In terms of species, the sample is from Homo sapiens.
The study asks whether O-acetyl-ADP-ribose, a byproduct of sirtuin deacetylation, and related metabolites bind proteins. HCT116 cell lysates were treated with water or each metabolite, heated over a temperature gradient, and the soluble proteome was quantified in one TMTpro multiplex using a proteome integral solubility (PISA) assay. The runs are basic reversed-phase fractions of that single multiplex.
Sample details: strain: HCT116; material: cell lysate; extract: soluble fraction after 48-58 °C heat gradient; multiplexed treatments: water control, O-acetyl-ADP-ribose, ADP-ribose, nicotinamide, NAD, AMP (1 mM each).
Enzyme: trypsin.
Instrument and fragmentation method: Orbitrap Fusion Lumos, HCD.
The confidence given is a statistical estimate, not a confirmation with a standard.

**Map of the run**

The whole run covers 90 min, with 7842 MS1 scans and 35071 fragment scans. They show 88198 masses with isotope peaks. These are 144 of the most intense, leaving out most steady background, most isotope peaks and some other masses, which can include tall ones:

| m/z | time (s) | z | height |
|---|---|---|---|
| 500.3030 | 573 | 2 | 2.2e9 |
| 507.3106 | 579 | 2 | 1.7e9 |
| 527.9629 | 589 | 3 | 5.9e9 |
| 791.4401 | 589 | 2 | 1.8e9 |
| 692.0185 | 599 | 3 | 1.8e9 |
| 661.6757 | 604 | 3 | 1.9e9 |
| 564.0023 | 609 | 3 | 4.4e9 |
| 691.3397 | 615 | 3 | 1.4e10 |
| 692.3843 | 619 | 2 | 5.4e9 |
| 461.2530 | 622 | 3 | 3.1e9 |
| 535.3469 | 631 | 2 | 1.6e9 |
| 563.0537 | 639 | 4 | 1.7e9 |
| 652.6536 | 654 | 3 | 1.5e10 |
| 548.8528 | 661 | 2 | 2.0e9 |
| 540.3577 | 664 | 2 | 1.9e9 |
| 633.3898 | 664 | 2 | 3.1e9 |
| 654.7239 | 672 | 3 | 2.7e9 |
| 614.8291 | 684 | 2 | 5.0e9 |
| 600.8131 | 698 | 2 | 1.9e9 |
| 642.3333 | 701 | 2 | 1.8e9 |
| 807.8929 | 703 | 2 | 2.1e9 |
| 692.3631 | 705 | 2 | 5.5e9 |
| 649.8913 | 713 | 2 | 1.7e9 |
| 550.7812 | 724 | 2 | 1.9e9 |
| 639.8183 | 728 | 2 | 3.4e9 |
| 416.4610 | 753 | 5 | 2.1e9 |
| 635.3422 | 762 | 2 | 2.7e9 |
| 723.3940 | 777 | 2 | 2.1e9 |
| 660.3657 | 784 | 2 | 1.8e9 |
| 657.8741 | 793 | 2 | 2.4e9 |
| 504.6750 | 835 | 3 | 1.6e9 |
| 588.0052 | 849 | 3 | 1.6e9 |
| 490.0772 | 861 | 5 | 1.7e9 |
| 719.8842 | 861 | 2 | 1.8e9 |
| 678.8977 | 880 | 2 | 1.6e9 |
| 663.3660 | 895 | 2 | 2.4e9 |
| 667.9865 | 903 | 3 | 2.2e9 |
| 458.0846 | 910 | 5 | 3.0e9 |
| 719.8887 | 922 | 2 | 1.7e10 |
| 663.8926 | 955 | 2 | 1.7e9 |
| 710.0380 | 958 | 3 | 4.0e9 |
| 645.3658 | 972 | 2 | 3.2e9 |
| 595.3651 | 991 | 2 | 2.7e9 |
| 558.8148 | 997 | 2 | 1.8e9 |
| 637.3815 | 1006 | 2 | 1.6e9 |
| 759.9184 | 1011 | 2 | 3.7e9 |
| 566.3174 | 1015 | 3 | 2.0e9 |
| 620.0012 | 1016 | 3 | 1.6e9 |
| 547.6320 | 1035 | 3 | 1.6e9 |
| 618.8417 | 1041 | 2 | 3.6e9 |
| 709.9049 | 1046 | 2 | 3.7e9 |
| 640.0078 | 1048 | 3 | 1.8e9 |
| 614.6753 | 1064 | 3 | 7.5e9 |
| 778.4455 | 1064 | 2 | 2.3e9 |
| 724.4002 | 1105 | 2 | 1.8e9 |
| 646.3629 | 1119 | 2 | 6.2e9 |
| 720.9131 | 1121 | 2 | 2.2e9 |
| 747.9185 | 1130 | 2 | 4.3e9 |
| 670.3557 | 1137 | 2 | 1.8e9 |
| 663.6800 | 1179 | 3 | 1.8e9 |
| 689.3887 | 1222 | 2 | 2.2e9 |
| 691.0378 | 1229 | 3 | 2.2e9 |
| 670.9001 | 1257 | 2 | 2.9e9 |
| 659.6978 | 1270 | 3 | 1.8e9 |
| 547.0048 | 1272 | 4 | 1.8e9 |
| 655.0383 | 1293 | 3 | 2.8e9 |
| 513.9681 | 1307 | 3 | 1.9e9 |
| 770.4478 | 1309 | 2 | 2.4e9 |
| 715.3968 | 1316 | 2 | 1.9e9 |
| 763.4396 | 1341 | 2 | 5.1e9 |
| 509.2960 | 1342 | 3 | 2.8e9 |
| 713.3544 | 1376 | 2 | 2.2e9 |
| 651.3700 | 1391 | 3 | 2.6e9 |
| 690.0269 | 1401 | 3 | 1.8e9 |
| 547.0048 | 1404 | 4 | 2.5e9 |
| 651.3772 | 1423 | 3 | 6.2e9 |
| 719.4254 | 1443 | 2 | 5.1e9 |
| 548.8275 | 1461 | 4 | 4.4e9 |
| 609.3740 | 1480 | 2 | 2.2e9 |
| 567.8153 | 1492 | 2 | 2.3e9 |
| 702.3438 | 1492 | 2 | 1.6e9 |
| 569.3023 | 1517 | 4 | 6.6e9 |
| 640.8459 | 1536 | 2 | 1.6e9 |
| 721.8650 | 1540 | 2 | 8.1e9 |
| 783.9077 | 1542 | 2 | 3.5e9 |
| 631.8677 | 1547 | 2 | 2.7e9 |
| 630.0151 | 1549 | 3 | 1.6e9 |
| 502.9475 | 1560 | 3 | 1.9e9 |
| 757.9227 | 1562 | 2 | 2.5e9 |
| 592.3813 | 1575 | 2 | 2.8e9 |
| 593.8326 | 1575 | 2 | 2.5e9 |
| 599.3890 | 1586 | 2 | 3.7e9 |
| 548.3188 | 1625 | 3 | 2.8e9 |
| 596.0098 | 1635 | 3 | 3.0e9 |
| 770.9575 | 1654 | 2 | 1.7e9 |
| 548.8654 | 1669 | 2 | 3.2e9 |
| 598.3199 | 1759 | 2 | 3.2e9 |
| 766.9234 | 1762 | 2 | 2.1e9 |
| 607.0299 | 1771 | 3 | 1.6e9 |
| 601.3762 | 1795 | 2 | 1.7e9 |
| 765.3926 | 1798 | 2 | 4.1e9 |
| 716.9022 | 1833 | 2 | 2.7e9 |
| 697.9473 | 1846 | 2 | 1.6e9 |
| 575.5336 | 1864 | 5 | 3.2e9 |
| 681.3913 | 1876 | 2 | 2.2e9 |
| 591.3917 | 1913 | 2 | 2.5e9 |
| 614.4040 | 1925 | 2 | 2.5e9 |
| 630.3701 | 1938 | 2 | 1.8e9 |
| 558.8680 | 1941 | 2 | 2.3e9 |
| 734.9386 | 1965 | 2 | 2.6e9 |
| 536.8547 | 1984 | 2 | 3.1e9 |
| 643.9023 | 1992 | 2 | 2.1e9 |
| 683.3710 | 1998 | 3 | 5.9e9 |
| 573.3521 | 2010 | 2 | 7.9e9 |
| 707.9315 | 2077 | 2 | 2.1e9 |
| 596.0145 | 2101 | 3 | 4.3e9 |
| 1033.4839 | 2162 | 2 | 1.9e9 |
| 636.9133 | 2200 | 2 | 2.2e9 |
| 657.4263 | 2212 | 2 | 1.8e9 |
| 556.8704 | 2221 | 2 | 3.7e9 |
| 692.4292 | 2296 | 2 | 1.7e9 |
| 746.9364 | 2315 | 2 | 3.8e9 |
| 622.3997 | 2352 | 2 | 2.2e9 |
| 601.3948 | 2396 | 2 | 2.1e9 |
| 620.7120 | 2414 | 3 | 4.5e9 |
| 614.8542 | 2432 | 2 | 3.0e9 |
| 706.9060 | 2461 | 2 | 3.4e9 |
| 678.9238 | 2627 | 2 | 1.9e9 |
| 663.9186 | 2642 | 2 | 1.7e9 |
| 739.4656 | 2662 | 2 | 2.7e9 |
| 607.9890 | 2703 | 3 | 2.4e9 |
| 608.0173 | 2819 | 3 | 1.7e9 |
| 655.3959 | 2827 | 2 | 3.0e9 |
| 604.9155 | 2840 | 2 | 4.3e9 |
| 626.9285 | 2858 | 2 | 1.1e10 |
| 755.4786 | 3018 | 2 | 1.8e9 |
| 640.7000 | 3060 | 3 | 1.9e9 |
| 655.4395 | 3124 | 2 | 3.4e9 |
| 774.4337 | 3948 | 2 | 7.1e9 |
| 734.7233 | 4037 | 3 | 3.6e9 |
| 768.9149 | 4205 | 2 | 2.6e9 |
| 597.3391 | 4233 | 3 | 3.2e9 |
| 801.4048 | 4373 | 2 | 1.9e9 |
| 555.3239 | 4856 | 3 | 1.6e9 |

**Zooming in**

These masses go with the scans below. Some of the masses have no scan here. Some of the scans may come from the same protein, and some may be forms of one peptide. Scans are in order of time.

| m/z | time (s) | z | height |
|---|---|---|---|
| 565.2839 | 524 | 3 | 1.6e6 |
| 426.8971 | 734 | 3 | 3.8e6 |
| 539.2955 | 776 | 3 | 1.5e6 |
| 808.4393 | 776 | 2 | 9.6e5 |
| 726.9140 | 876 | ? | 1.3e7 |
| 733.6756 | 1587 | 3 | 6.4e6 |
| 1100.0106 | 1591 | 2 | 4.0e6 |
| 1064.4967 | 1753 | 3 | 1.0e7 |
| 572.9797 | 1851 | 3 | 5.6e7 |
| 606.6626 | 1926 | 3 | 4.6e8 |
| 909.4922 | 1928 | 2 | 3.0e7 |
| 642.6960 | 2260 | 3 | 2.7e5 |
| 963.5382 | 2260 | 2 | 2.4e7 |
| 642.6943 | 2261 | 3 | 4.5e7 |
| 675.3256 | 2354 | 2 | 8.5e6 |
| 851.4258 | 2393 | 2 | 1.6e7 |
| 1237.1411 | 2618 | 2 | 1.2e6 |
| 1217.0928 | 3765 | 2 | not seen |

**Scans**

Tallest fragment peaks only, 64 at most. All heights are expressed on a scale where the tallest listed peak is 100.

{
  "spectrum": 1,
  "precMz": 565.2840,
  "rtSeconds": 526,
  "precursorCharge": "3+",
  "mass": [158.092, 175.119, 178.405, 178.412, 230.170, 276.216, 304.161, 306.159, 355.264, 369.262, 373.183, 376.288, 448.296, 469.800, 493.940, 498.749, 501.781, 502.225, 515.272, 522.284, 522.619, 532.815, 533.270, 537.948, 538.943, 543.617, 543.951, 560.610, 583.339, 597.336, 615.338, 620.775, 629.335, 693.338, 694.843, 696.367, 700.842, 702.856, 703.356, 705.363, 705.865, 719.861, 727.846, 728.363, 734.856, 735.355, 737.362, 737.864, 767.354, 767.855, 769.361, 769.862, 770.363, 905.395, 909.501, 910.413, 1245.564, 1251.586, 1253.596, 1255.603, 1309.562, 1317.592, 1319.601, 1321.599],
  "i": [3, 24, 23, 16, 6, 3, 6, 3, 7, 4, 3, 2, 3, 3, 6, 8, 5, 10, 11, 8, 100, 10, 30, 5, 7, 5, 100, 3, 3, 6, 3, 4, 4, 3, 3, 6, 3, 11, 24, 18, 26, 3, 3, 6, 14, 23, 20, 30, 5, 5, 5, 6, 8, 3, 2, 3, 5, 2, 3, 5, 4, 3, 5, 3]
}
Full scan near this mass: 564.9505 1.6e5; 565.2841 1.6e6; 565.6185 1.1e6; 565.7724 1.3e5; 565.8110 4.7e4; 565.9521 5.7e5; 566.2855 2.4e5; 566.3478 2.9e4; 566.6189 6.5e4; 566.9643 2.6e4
Putative IDs:
1) (tmtpro)-K(tmtpro)M(ox)EDEM(ox)DR, probability 90%
Protein: Vacuolar protein sorting-associated protein 51 homolog (VPS51, Q9UID3)
Annotation: 158.092 -> y1-NH3, 175.119 -> y1, 369.262 -> b1^2+, 373.183 -> y3-CH4SO, 502.225 -> y4-CH4SO, 543.951 -> prec-CH4SO^3+, 629.335 -> b5^2+, 702.856 -> b6^2+

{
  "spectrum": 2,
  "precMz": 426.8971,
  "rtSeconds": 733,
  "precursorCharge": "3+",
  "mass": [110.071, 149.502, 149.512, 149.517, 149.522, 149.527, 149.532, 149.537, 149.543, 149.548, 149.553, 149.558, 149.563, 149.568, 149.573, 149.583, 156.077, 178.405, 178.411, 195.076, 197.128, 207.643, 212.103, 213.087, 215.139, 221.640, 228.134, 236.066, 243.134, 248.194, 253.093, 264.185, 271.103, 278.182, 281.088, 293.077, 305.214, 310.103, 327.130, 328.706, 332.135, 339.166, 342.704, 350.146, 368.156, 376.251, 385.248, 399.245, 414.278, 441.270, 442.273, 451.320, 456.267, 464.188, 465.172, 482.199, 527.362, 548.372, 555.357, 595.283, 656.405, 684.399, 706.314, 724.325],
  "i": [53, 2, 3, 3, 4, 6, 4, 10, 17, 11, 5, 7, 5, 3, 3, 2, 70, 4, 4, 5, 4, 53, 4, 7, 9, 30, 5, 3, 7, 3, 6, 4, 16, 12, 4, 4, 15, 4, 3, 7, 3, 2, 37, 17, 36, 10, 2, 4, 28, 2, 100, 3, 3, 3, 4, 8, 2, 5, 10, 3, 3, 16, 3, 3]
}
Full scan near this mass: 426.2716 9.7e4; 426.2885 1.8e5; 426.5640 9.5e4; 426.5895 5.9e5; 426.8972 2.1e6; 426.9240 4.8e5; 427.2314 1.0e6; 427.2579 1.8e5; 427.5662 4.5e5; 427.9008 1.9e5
Putative IDs:
1) (tmtpro)-HLEINPDH, probability 99%
Protein: Heat shock protein HSP 90-beta (HSP90AB1, P08238) (or a close relative)
Annotation: 110.071 -> imm H, 156.077 -> y1, 212.103 -> int(NP), 213.087 -> int(PD), 215.139 -> int(LE-CO), 221.640 -> b1^2+, 228.134 -> int(IN), 243.134 -> int(LE), 253.093 -> y2-H2O, 271.103 -> y2, 278.182 -> b2^2+, 305.214 -> whole tag, 327.130 -> int(NPD), 342.704 -> b3^2+, 350.146 -> y3-H2O, 368.156 -> y3, 399.245 -> b4^2+, 414.278 -> a1, 442.273 -> b1, 456.267 -> b5^2+, 464.188 -> y4-H2O, 465.172 -> y4-NH3, 482.199 -> y4, 527.362 -> a2, 555.357 -> b2, 595.283 -> y5, 656.405 -> a3, 684.399 -> b3, 706.314 -> y6-H2O, 724.325 -> y6

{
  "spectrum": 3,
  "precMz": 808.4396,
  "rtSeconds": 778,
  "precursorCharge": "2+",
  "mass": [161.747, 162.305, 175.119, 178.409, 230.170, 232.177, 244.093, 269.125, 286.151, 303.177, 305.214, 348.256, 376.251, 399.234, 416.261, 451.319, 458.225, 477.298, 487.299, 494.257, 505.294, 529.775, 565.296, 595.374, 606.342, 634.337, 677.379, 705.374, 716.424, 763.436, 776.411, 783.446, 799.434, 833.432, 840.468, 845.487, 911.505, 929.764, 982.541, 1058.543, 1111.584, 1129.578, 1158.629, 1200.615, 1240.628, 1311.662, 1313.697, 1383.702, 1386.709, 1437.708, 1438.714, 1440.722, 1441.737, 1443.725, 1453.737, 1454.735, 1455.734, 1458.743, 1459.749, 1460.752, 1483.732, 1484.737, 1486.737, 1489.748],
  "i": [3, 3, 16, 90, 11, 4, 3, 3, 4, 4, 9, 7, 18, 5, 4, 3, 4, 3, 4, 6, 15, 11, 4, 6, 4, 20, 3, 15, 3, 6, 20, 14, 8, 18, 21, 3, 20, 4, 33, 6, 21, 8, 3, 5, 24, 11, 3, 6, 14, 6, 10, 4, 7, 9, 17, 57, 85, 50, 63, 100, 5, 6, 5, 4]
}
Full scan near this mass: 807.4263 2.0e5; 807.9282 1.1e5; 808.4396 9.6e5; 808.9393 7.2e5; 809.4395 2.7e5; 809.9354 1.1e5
Putative IDs:
1) (tmtpro)-AEEAAGPGAAALQR, probability 99%
Protein: BTB/POZ domain-containing protein 2 (BTBD2, Q9BX70)
Annotation: 175.119 -> y1, 286.151 -> y2-NH3, 303.177 -> y2, 305.214 -> whole tag, 348.256 -> a1, 376.251 -> b1, 399.234 -> y3-NH3, 416.261 -> y3, 477.298 -> a2, 487.299 -> y4, 505.294 -> b2, 606.342 -> a3, 634.337 -> b3, 677.379 -> a4, 705.374 -> b4, 776.411 -> b5, 783.446 -> y8, 799.434 -> prec-H2O^2+, 833.432 -> b6, 840.468 -> y9, 911.505 -> y10, 982.541 -> y11, 1058.543 -> b9, 1111.584 -> y12, 1129.578 -> b10, 1200.615 -> b11, 1240.628 -> y13, 1313.697 -> b12

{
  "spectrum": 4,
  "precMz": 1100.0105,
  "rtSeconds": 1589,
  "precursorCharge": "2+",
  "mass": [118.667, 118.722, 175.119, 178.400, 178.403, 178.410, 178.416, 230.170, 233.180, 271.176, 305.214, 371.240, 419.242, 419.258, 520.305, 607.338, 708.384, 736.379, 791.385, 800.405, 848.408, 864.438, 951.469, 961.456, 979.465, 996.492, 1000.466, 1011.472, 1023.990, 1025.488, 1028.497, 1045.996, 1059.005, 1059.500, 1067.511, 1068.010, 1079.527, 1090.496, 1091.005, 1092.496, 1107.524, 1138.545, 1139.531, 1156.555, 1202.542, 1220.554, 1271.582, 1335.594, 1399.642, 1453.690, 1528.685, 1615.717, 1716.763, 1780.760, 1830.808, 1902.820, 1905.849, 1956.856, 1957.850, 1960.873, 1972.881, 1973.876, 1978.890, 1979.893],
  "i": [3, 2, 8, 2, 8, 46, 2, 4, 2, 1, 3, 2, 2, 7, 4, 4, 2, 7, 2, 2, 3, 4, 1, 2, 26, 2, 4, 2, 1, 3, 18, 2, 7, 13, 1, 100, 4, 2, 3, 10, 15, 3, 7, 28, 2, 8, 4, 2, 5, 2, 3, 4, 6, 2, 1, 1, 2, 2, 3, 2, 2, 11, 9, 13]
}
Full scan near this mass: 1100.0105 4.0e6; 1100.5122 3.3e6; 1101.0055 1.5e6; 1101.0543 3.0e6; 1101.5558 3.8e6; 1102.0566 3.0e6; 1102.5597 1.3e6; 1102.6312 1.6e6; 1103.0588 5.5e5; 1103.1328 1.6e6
Putative IDs:
1) (tmtpro)-NTSEQDQPM(ox)GGWEMIR, probability 99%
Protein: Lamin-B1 (LMNB1, P20700)
Annotation: 175.119 -> y1, 271.176 -> y2-NH3, 305.214 -> whole tag, 419.242 -> y3, 419.258 -> b1, 520.305 -> b2, 607.338 -> b3, 708.384 -> a4, 736.379 -> b4, 791.385 -> y6, 848.408 -> y7, 864.438 -> b5, 951.469 -> a6, 961.456 -> b6-H2O, 979.465 -> b6, 1028.497 -> y9-CH4SO, 1068.010 -> prec-CH4SO^2+, 1079.527 -> a7, 1090.496 -> b7-NH3, 1091.005 -> prec-H2O^2+, 1092.496 -> y9, 1107.524 -> b7, 1156.555 -> y10-CH4SO, 1202.542 -> y10-H2O, 1220.554 -> y10, 1271.582 -> y11-CH4SO, 1399.642 -> y12-CH4SO, 1528.685 -> y13-CH4SO, 1615.717 -> y14-CH4SO, 1716.763 -> y15-CH4SO, 1780.760 -> b13

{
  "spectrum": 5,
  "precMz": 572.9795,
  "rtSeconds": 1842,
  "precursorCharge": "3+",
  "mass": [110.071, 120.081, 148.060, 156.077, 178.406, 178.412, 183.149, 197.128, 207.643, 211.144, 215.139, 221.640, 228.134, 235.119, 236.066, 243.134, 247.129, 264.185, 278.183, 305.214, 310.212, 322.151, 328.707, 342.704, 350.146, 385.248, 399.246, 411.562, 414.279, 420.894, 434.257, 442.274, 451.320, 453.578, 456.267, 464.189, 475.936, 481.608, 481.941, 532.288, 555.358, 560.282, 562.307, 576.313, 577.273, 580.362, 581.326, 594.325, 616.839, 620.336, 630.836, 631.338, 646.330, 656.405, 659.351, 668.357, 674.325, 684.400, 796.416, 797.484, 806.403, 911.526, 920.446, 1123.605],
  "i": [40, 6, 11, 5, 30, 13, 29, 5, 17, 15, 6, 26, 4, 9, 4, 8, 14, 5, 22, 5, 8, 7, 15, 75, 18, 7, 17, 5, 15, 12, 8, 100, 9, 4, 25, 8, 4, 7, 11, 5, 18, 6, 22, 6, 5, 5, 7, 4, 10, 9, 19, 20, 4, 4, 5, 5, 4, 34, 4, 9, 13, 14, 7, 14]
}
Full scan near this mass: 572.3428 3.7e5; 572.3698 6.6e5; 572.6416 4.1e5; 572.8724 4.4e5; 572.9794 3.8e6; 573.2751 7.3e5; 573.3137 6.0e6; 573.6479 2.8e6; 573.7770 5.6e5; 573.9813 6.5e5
Relative to scan 2, this peptide measures about 438.25 Da heavier. The peaks in common include that scan's b1, b1^2+, b2, b2^2+, b3, b3^2+, b4^2+ and b5^2+. Moved by the same mass: scan 2's y1 to 594.325 (y5 here), y3 to 806.403 (y7 here), y4 to 920.446 (y8 here).
Putative IDs:
1) (tmtpro)-HLEINPDHPIVE, probability 99%
Protein: Heat shock protein HSP 90-beta (HSP90AB1, P08238)
Annotation: 110.071 -> imm H, 148.060 -> y1, 183.149 -> int(PI-CO), 211.144 -> int(PI), 215.139 -> int(LE-CO), 221.640 -> b1^2+, 228.134 -> int(IN), 235.119 -> int(HP), 243.134 -> int(LE), 247.129 -> y2, 278.183 -> b2^2+, 305.214 -> whole tag, 310.212 -> int(PIV), 342.704 -> b3^2+, 350.146 -> int(PDH), 399.246 -> b4^2+, 414.279 -> a1, 442.274 -> b1, 456.267 -> b5^2+, 464.189 -> int(NPDH), 555.358 -> b2, 560.282 -> int(PDHPI), 562.307 -> b7^2+, 576.313 -> y5-H2O, 594.325 -> y5, 630.836 -> b8^2+, 631.338 -> b8^2+ M+1, 656.405 -> a3, 659.351 -> int(PDHPIV), 684.400 -> b3, 797.484 -> b4, 806.403 -> y7, 911.526 -> b5, 920.446 -> y8, 1123.605 -> b7

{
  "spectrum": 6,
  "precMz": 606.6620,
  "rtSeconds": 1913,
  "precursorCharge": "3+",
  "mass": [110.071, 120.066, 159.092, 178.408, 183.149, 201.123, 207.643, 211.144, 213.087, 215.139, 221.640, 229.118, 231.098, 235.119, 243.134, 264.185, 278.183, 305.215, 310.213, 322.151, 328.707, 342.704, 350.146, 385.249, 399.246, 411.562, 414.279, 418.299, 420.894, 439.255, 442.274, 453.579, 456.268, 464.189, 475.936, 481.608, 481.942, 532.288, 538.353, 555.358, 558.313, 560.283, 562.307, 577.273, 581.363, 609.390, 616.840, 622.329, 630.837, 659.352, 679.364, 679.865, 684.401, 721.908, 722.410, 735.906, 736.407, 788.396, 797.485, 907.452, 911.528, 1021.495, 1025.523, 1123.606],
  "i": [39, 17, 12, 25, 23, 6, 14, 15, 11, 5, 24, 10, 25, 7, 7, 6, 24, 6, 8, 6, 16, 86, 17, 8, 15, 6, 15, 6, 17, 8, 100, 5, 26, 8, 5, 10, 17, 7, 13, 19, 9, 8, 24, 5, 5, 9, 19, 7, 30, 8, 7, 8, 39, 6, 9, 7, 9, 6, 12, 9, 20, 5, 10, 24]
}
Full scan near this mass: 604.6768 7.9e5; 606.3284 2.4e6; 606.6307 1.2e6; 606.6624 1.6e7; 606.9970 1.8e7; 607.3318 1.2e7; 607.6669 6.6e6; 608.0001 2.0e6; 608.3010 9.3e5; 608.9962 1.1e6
Against scan 5, the neutral mass is about 101.05 Da heavier. Recurring here: that scan's b3^2+, b4, b4^2+, b5, b5^2+, b7, b7^2+ and b8^2+. Moved by the same mass: that scan's y7 to 907.452 (y8 here), y8 to 1021.495 (y9 here).
Putative IDs:
1) (tmtpro)-HLEINPDHPIVET, probability 99%
Protein: Heat shock protein HSP 90-beta (HSP90AB1, P08238)
Annotation: 110.071 -> imm H, 120.066 -> y1, 183.149 -> int(PI-CO), 201.123 -> int(VE-CO), 211.144 -> int(PI), 213.087 -> int(PD), 215.139 -> int(LE-CO), 221.640 -> b1^2+, 229.118 -> int(VE), 231.098 -> y2-H2O, 235.119 -> int(HP), 243.134 -> int(LE), 278.183 -> b2^2+, 305.215 -> whole tag, 310.213 -> int(PIV), 342.704 -> b3^2+, 350.146 -> int(PDH), 399.246 -> b4^2+, 414.279 -> a1, 439.255 -> int(PIVE), 442.274 -> b1, 456.268 -> b5^2+, 464.189 -> int(NPDH), 555.358 -> b2, 558.313 -> y5, 560.283 -> int(PDHPI), 562.307 -> b7^2+, 622.329 -> b8-NH3^2+, 630.837 -> b8^2+, 659.352 -> int(PDHPIV), 679.364 -> b9^2+, 679.865 -> b9^2+ M+1, 684.401 -> b3, 735.906 -> b10^2+, 736.407 -> b10^2+ M+1, 797.485 -> b4, 907.452 -> y8, 911.528 -> b5, 1021.495 -> y9, 1123.606 -> b7

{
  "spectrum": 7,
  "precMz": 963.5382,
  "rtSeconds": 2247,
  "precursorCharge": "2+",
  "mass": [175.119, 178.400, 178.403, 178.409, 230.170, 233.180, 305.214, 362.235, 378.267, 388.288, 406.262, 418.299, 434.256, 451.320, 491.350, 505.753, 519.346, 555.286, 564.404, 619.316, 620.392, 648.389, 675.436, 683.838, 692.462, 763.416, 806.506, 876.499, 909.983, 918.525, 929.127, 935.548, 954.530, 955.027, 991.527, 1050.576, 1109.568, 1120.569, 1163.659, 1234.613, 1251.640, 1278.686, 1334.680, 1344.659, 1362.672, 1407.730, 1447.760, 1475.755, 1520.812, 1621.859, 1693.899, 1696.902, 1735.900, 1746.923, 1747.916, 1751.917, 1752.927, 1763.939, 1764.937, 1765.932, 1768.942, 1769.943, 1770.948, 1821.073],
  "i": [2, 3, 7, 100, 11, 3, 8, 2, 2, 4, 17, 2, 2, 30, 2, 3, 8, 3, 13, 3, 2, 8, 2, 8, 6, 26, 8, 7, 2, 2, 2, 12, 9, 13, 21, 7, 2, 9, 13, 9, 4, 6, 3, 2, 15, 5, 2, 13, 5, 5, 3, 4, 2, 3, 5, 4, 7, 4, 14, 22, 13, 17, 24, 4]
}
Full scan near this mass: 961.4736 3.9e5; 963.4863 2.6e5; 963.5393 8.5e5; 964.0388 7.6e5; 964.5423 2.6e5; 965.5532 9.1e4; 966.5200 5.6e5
Putative IDs:
1) (tmtpro)-TIEDLDENQLK(tmtpro), probability 99%
Protein: Damage-control phosphatase ARMT1 (ARMT1, Q9H993)
Annotation: 305.214 -> whole tag, 378.267 -> a1, 406.262 -> b1, 451.320 -> y1, 491.350 -> a2, 519.346 -> b2, 564.404 -> y2, 620.392 -> a3, 648.389 -> b3, 675.436 -> y3-NH3, 692.462 -> y3, 763.416 -> b4, 806.506 -> y4, 876.499 -> b5, 918.525 -> y5-NH3, 935.548 -> y5, 954.530 -> prec-H2O^2+, 955.027 -> prec-NH3^2+, 991.527 -> b6, 1050.576 -> y6, 1120.569 -> b7, 1163.659 -> y7, 1234.613 -> b8, 1278.686 -> y8, 1334.680 -> a9, 1344.659 -> b9-H2O, 1362.672 -> b9, 1407.730 -> y9, 1447.760 -> a10, 1475.755 -> b10, 1520.812 -> y10

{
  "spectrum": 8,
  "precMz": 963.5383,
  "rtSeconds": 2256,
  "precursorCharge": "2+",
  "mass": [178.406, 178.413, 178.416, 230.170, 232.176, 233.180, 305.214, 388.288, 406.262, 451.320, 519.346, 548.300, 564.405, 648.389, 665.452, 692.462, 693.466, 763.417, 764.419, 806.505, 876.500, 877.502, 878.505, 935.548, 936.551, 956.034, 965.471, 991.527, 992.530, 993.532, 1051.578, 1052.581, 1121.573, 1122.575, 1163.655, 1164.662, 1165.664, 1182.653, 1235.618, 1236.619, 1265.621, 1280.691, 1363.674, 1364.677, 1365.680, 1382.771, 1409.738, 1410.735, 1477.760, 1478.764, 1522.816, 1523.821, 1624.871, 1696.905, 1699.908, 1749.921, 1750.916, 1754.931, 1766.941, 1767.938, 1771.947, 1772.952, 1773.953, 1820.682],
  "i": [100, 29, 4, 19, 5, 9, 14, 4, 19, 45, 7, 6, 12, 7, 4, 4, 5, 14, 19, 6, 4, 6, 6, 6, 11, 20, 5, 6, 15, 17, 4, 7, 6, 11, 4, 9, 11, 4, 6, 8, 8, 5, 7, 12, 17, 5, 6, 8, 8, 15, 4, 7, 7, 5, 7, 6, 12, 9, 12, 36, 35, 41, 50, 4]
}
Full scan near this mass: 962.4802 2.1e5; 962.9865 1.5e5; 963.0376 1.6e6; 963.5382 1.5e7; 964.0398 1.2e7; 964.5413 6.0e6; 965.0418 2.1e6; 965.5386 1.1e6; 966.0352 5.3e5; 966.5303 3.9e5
Same precursor as scan 7 and at about the same time. Shared peaks include scan 7's b5, b6, y1, y2, y3, y4, y5 and y7.
Putative IDs:
1) (tmtpro)-TIEDLDENQLK(tmtpro), probability 99%
Protein: Damage-control phosphatase ARMT1 (ARMT1, Q9H993)
Annotation: 305.214 -> whole tag, 406.262 -> b1, 451.320 -> y1, 519.346 -> b2, 564.405 -> y2, 648.389 -> b3, 692.462 -> y3, 763.417 -> b4, 806.505 -> y4, 876.500 -> b5, 935.548 -> y5, 991.527 -> b6, 1163.655 -> y7

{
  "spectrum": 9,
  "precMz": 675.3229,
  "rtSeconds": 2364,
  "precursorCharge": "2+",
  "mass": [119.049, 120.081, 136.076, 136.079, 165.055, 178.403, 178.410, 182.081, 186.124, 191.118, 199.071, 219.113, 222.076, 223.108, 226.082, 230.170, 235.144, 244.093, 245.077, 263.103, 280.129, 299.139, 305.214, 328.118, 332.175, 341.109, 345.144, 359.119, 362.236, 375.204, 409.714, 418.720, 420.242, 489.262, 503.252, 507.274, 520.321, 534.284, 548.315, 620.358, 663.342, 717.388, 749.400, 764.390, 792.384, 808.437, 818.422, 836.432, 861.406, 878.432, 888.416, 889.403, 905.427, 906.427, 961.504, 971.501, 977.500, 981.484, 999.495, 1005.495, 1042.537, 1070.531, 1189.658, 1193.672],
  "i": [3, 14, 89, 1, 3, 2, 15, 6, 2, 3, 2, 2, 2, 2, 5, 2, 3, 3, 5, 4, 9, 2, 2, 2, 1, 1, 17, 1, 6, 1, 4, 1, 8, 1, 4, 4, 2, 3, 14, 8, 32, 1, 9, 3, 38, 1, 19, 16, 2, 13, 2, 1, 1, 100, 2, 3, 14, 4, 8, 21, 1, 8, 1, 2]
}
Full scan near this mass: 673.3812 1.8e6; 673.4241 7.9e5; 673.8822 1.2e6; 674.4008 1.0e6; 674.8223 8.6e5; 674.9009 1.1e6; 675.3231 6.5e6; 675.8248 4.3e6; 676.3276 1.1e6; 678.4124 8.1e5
Putative IDs:
1) (tmtpro)-GWDENVYY, probability 99%
Protein: Protein NipSnap homolog 1 (NIPSNAP1, Q9BPW8)
Annotation: 136.076 -> imm Y, 182.081 -> y1, 226.082 -> int(EN-H2O), 244.093 -> int(EN), 245.077 -> int(DE), 305.214 -> whole tag, 341.109 -> int(DEN-H2O), 345.144 -> y2, 359.119 -> int(DEN), 362.236 -> b1, 520.321 -> a2, 548.315 -> b2, 663.342 -> b3, 764.390 -> a4, 792.384 -> b4, 878.432 -> a5, 888.416 -> b5-H2O, 889.403 -> b5-NH3, 906.427 -> b5, 977.500 -> a6, 1005.495 -> b6

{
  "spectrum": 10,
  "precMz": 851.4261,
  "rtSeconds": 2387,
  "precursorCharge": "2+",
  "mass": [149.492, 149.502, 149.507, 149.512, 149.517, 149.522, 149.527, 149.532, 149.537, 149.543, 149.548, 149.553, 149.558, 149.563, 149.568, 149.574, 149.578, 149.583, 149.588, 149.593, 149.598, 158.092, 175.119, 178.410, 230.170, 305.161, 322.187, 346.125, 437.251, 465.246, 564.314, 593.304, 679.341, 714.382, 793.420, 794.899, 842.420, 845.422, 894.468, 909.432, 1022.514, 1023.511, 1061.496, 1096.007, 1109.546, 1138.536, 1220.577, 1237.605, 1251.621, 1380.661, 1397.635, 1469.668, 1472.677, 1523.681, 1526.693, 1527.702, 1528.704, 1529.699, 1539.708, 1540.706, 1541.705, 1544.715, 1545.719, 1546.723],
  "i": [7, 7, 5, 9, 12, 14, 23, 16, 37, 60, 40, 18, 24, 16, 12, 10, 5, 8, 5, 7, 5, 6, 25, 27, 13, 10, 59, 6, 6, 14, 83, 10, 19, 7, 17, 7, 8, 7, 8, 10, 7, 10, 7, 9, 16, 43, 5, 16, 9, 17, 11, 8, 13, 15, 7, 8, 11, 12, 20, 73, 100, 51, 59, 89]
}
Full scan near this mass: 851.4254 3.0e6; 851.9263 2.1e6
Putative IDs:
1) (tmtpro)-C(cam)QSLTEDLEFR, probability 99%
Protein: Lamin-B1 (LMNB1, P20700)
Annotation: 158.092 -> y1-NH3, 175.119 -> y1, 305.161 -> y2-NH3, 322.187 -> y2, 346.125 -> int(TED), 437.251 -> a1, 465.246 -> b1, 564.314 -> y4, 593.304 -> b2, 679.341 -> y5, 793.420 -> b4, 842.420 -> prec-H2O^2+, 894.468 -> b5, 909.432 -> y7, 1022.514 -> y8, 1023.511 -> b6, 1109.546 -> y9, 1138.536 -> b7, 1220.577 -> y10-NH3, 1237.605 -> y10, 1251.621 -> b8, 1380.661 -> b9

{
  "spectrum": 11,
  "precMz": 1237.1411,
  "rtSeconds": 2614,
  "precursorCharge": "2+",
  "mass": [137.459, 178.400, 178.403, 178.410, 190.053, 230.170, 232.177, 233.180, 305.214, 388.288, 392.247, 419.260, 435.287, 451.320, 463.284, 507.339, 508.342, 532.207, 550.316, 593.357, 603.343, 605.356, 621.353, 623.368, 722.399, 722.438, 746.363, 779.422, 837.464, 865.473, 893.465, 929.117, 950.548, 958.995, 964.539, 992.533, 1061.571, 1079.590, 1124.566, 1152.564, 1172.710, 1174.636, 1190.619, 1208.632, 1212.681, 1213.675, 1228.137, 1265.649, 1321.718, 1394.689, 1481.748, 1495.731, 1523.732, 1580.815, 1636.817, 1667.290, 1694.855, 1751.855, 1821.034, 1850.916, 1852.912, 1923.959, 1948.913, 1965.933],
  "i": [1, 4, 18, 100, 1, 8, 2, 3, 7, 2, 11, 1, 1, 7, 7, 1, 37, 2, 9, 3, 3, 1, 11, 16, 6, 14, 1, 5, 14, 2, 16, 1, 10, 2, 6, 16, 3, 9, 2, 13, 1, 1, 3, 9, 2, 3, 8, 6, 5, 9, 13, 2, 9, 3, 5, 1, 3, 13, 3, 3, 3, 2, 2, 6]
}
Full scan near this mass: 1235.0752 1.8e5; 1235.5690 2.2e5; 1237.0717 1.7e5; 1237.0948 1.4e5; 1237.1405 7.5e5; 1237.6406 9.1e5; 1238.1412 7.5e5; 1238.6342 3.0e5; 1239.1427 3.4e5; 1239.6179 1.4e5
Putative IDs:
1) (tmtpro)-SASATGNVC(cam)IEEIDVDGK(tmtpro), probability 99%
Protein: Lamin-B1 (LMNB1, P20700)
Annotation: 305.214 -> whole tag, 392.247 -> b1, 435.287 -> a2, 451.320 -> y1, 463.284 -> b2, 508.342 -> y2, 532.207 -> int(C(cam)IEE), 550.316 -> b3, 593.357 -> a4, 603.343 -> b4-H2O, 605.356 -> y3-H2O, 621.353 -> b4, 623.368 -> y3, 722.399 -> b5, 722.438 -> y4, 779.422 -> b6, 837.464 -> y5, 865.473 -> a7, 893.465 -> b7, 950.548 -> y6, 964.539 -> a8, 992.533 -> b8, 1061.571 -> y7-H2O, 1079.590 -> y7, 1124.566 -> a9, 1152.564 -> b9, 1190.619 -> y8-H2O, 1208.632 -> y8, 1228.137 -> prec-H2O^2+, 1265.649 -> b10, 1321.718 -> y9, 1394.689 -> b11, 1481.748 -> y10, 1495.731 -> a12, 1523.732 -> b12, 1580.815 -> y11, 1636.817 -> b13, 1694.855 -> y12, 1751.855 -> b14, 1850.916 -> b15, 1852.912 -> y14, 1923.959 -> y15, 1948.913 -> b16-NH3, 1965.933 -> b16

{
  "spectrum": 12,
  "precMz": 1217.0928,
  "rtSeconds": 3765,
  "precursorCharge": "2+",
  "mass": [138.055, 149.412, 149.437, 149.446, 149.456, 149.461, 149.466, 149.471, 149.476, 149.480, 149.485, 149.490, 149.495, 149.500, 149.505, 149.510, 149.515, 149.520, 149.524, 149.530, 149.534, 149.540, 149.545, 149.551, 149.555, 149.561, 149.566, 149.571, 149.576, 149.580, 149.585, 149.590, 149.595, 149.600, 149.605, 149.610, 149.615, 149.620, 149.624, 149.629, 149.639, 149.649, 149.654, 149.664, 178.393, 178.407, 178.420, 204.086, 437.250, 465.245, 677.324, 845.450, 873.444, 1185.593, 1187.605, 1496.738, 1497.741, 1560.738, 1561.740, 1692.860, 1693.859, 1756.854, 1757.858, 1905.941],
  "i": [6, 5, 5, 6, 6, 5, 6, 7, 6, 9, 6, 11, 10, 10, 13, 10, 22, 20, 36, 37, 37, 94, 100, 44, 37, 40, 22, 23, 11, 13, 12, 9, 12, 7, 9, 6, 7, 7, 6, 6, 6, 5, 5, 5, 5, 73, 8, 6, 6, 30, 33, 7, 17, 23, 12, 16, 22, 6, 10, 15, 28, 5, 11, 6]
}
Putative IDs:
1) (tmtpro)-C(cam)PDPVPM(ox)EPSVVEVIC(cam)ER, probability 90%
Protein: Vacuolar protein sorting-associated protein 51 homolog (VPS51, Q9UID3)
Annotation: 437.250 -> a1, 465.245 -> b1, 677.324 -> b3, 845.450 -> a5, 873.444 -> b5, 1187.605 -> y10, 1496.738 -> y13-CH4SO, 1497.741 -> y13-CH4SO M+1, 1560.738 -> y13, 1561.740 -> y13 M+1, 1692.860 -> y15-CH4SO, 1693.859 -> y15-CH4SO M+1, 1756.854 -> y15

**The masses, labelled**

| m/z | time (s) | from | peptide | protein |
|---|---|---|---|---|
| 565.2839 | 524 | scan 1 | (tmtpro)-K(tmtpro)M(ox)EDEM(ox)DR | VPS51 |
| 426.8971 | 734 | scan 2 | (tmtpro)-HLEINPDH | HSP90AB1 (or a close relative) |
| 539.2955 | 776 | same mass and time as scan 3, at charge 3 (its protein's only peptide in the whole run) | (tmtpro)-AEEAAGPGAAALQR | BTBD2 (rests on one peptide) |
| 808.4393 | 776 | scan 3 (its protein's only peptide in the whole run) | (tmtpro)-AEEAAGPGAAALQR | BTBD2 (rests on one peptide) |
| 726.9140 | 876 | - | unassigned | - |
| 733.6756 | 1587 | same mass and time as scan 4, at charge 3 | (tmtpro)-NTSEQDQPM(ox)GGWEMIR | LMNB1 |
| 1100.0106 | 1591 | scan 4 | (tmtpro)-NTSEQDQPM(ox)GGWEMIR | LMNB1 |
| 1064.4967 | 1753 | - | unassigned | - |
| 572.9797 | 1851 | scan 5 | (tmtpro)-HLEINPDHPIVE | HSP90AB1 |
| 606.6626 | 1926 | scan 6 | (tmtpro)-HLEINPDHPIVET | HSP90AB1 |
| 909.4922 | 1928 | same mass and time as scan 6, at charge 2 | (tmtpro)-HLEINPDHPIVET | HSP90AB1 |
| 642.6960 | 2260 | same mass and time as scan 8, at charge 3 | (tmtpro)-TIEDLDENQLK(tmtpro) | ARMT1 |
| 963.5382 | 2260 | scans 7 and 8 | (tmtpro)-TIEDLDENQLK(tmtpro) | ARMT1 |
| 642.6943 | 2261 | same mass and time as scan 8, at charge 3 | (tmtpro)-TIEDLDENQLK(tmtpro) | ARMT1 |
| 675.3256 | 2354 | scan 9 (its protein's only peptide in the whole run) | (tmtpro)-GWDENVYY | NIPSNAP1 (rests on one peptide) |
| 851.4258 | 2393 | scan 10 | (tmtpro)-C(cam)QSLTEDLEFR | LMNB1 |
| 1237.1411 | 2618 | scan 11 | (tmtpro)-SASATGNVC(cam)IEEIDVDGK(tmtpro) | LMNB1 |
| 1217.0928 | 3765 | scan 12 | (tmtpro)-C(cam)PDPVPM(ox)EPSVVEVIC(cam)ER | VPS51 |

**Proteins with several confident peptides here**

- Scans 1 and 12: 2 peptides of Vacuolar protein sorting-associated protein 51 homolog (VPS51, Q9UID3). These scans cover residues 131-138 and 764-781 of its 782 residues.
- Scans 2, 5 and 6: 3 peptides of Heat shock protein HSP 90-beta (HSP90AB1, P08238). These scans cover residues 625-637 of its 724 residues. 1 of the peptides could also come from a close relative.
- Scans 4, 10 and 11: 3 peptides of Lamin-B1 (LMNB1, P20700). These scans cover residues 198-208, 435-452 and 458-473 of its 586 residues.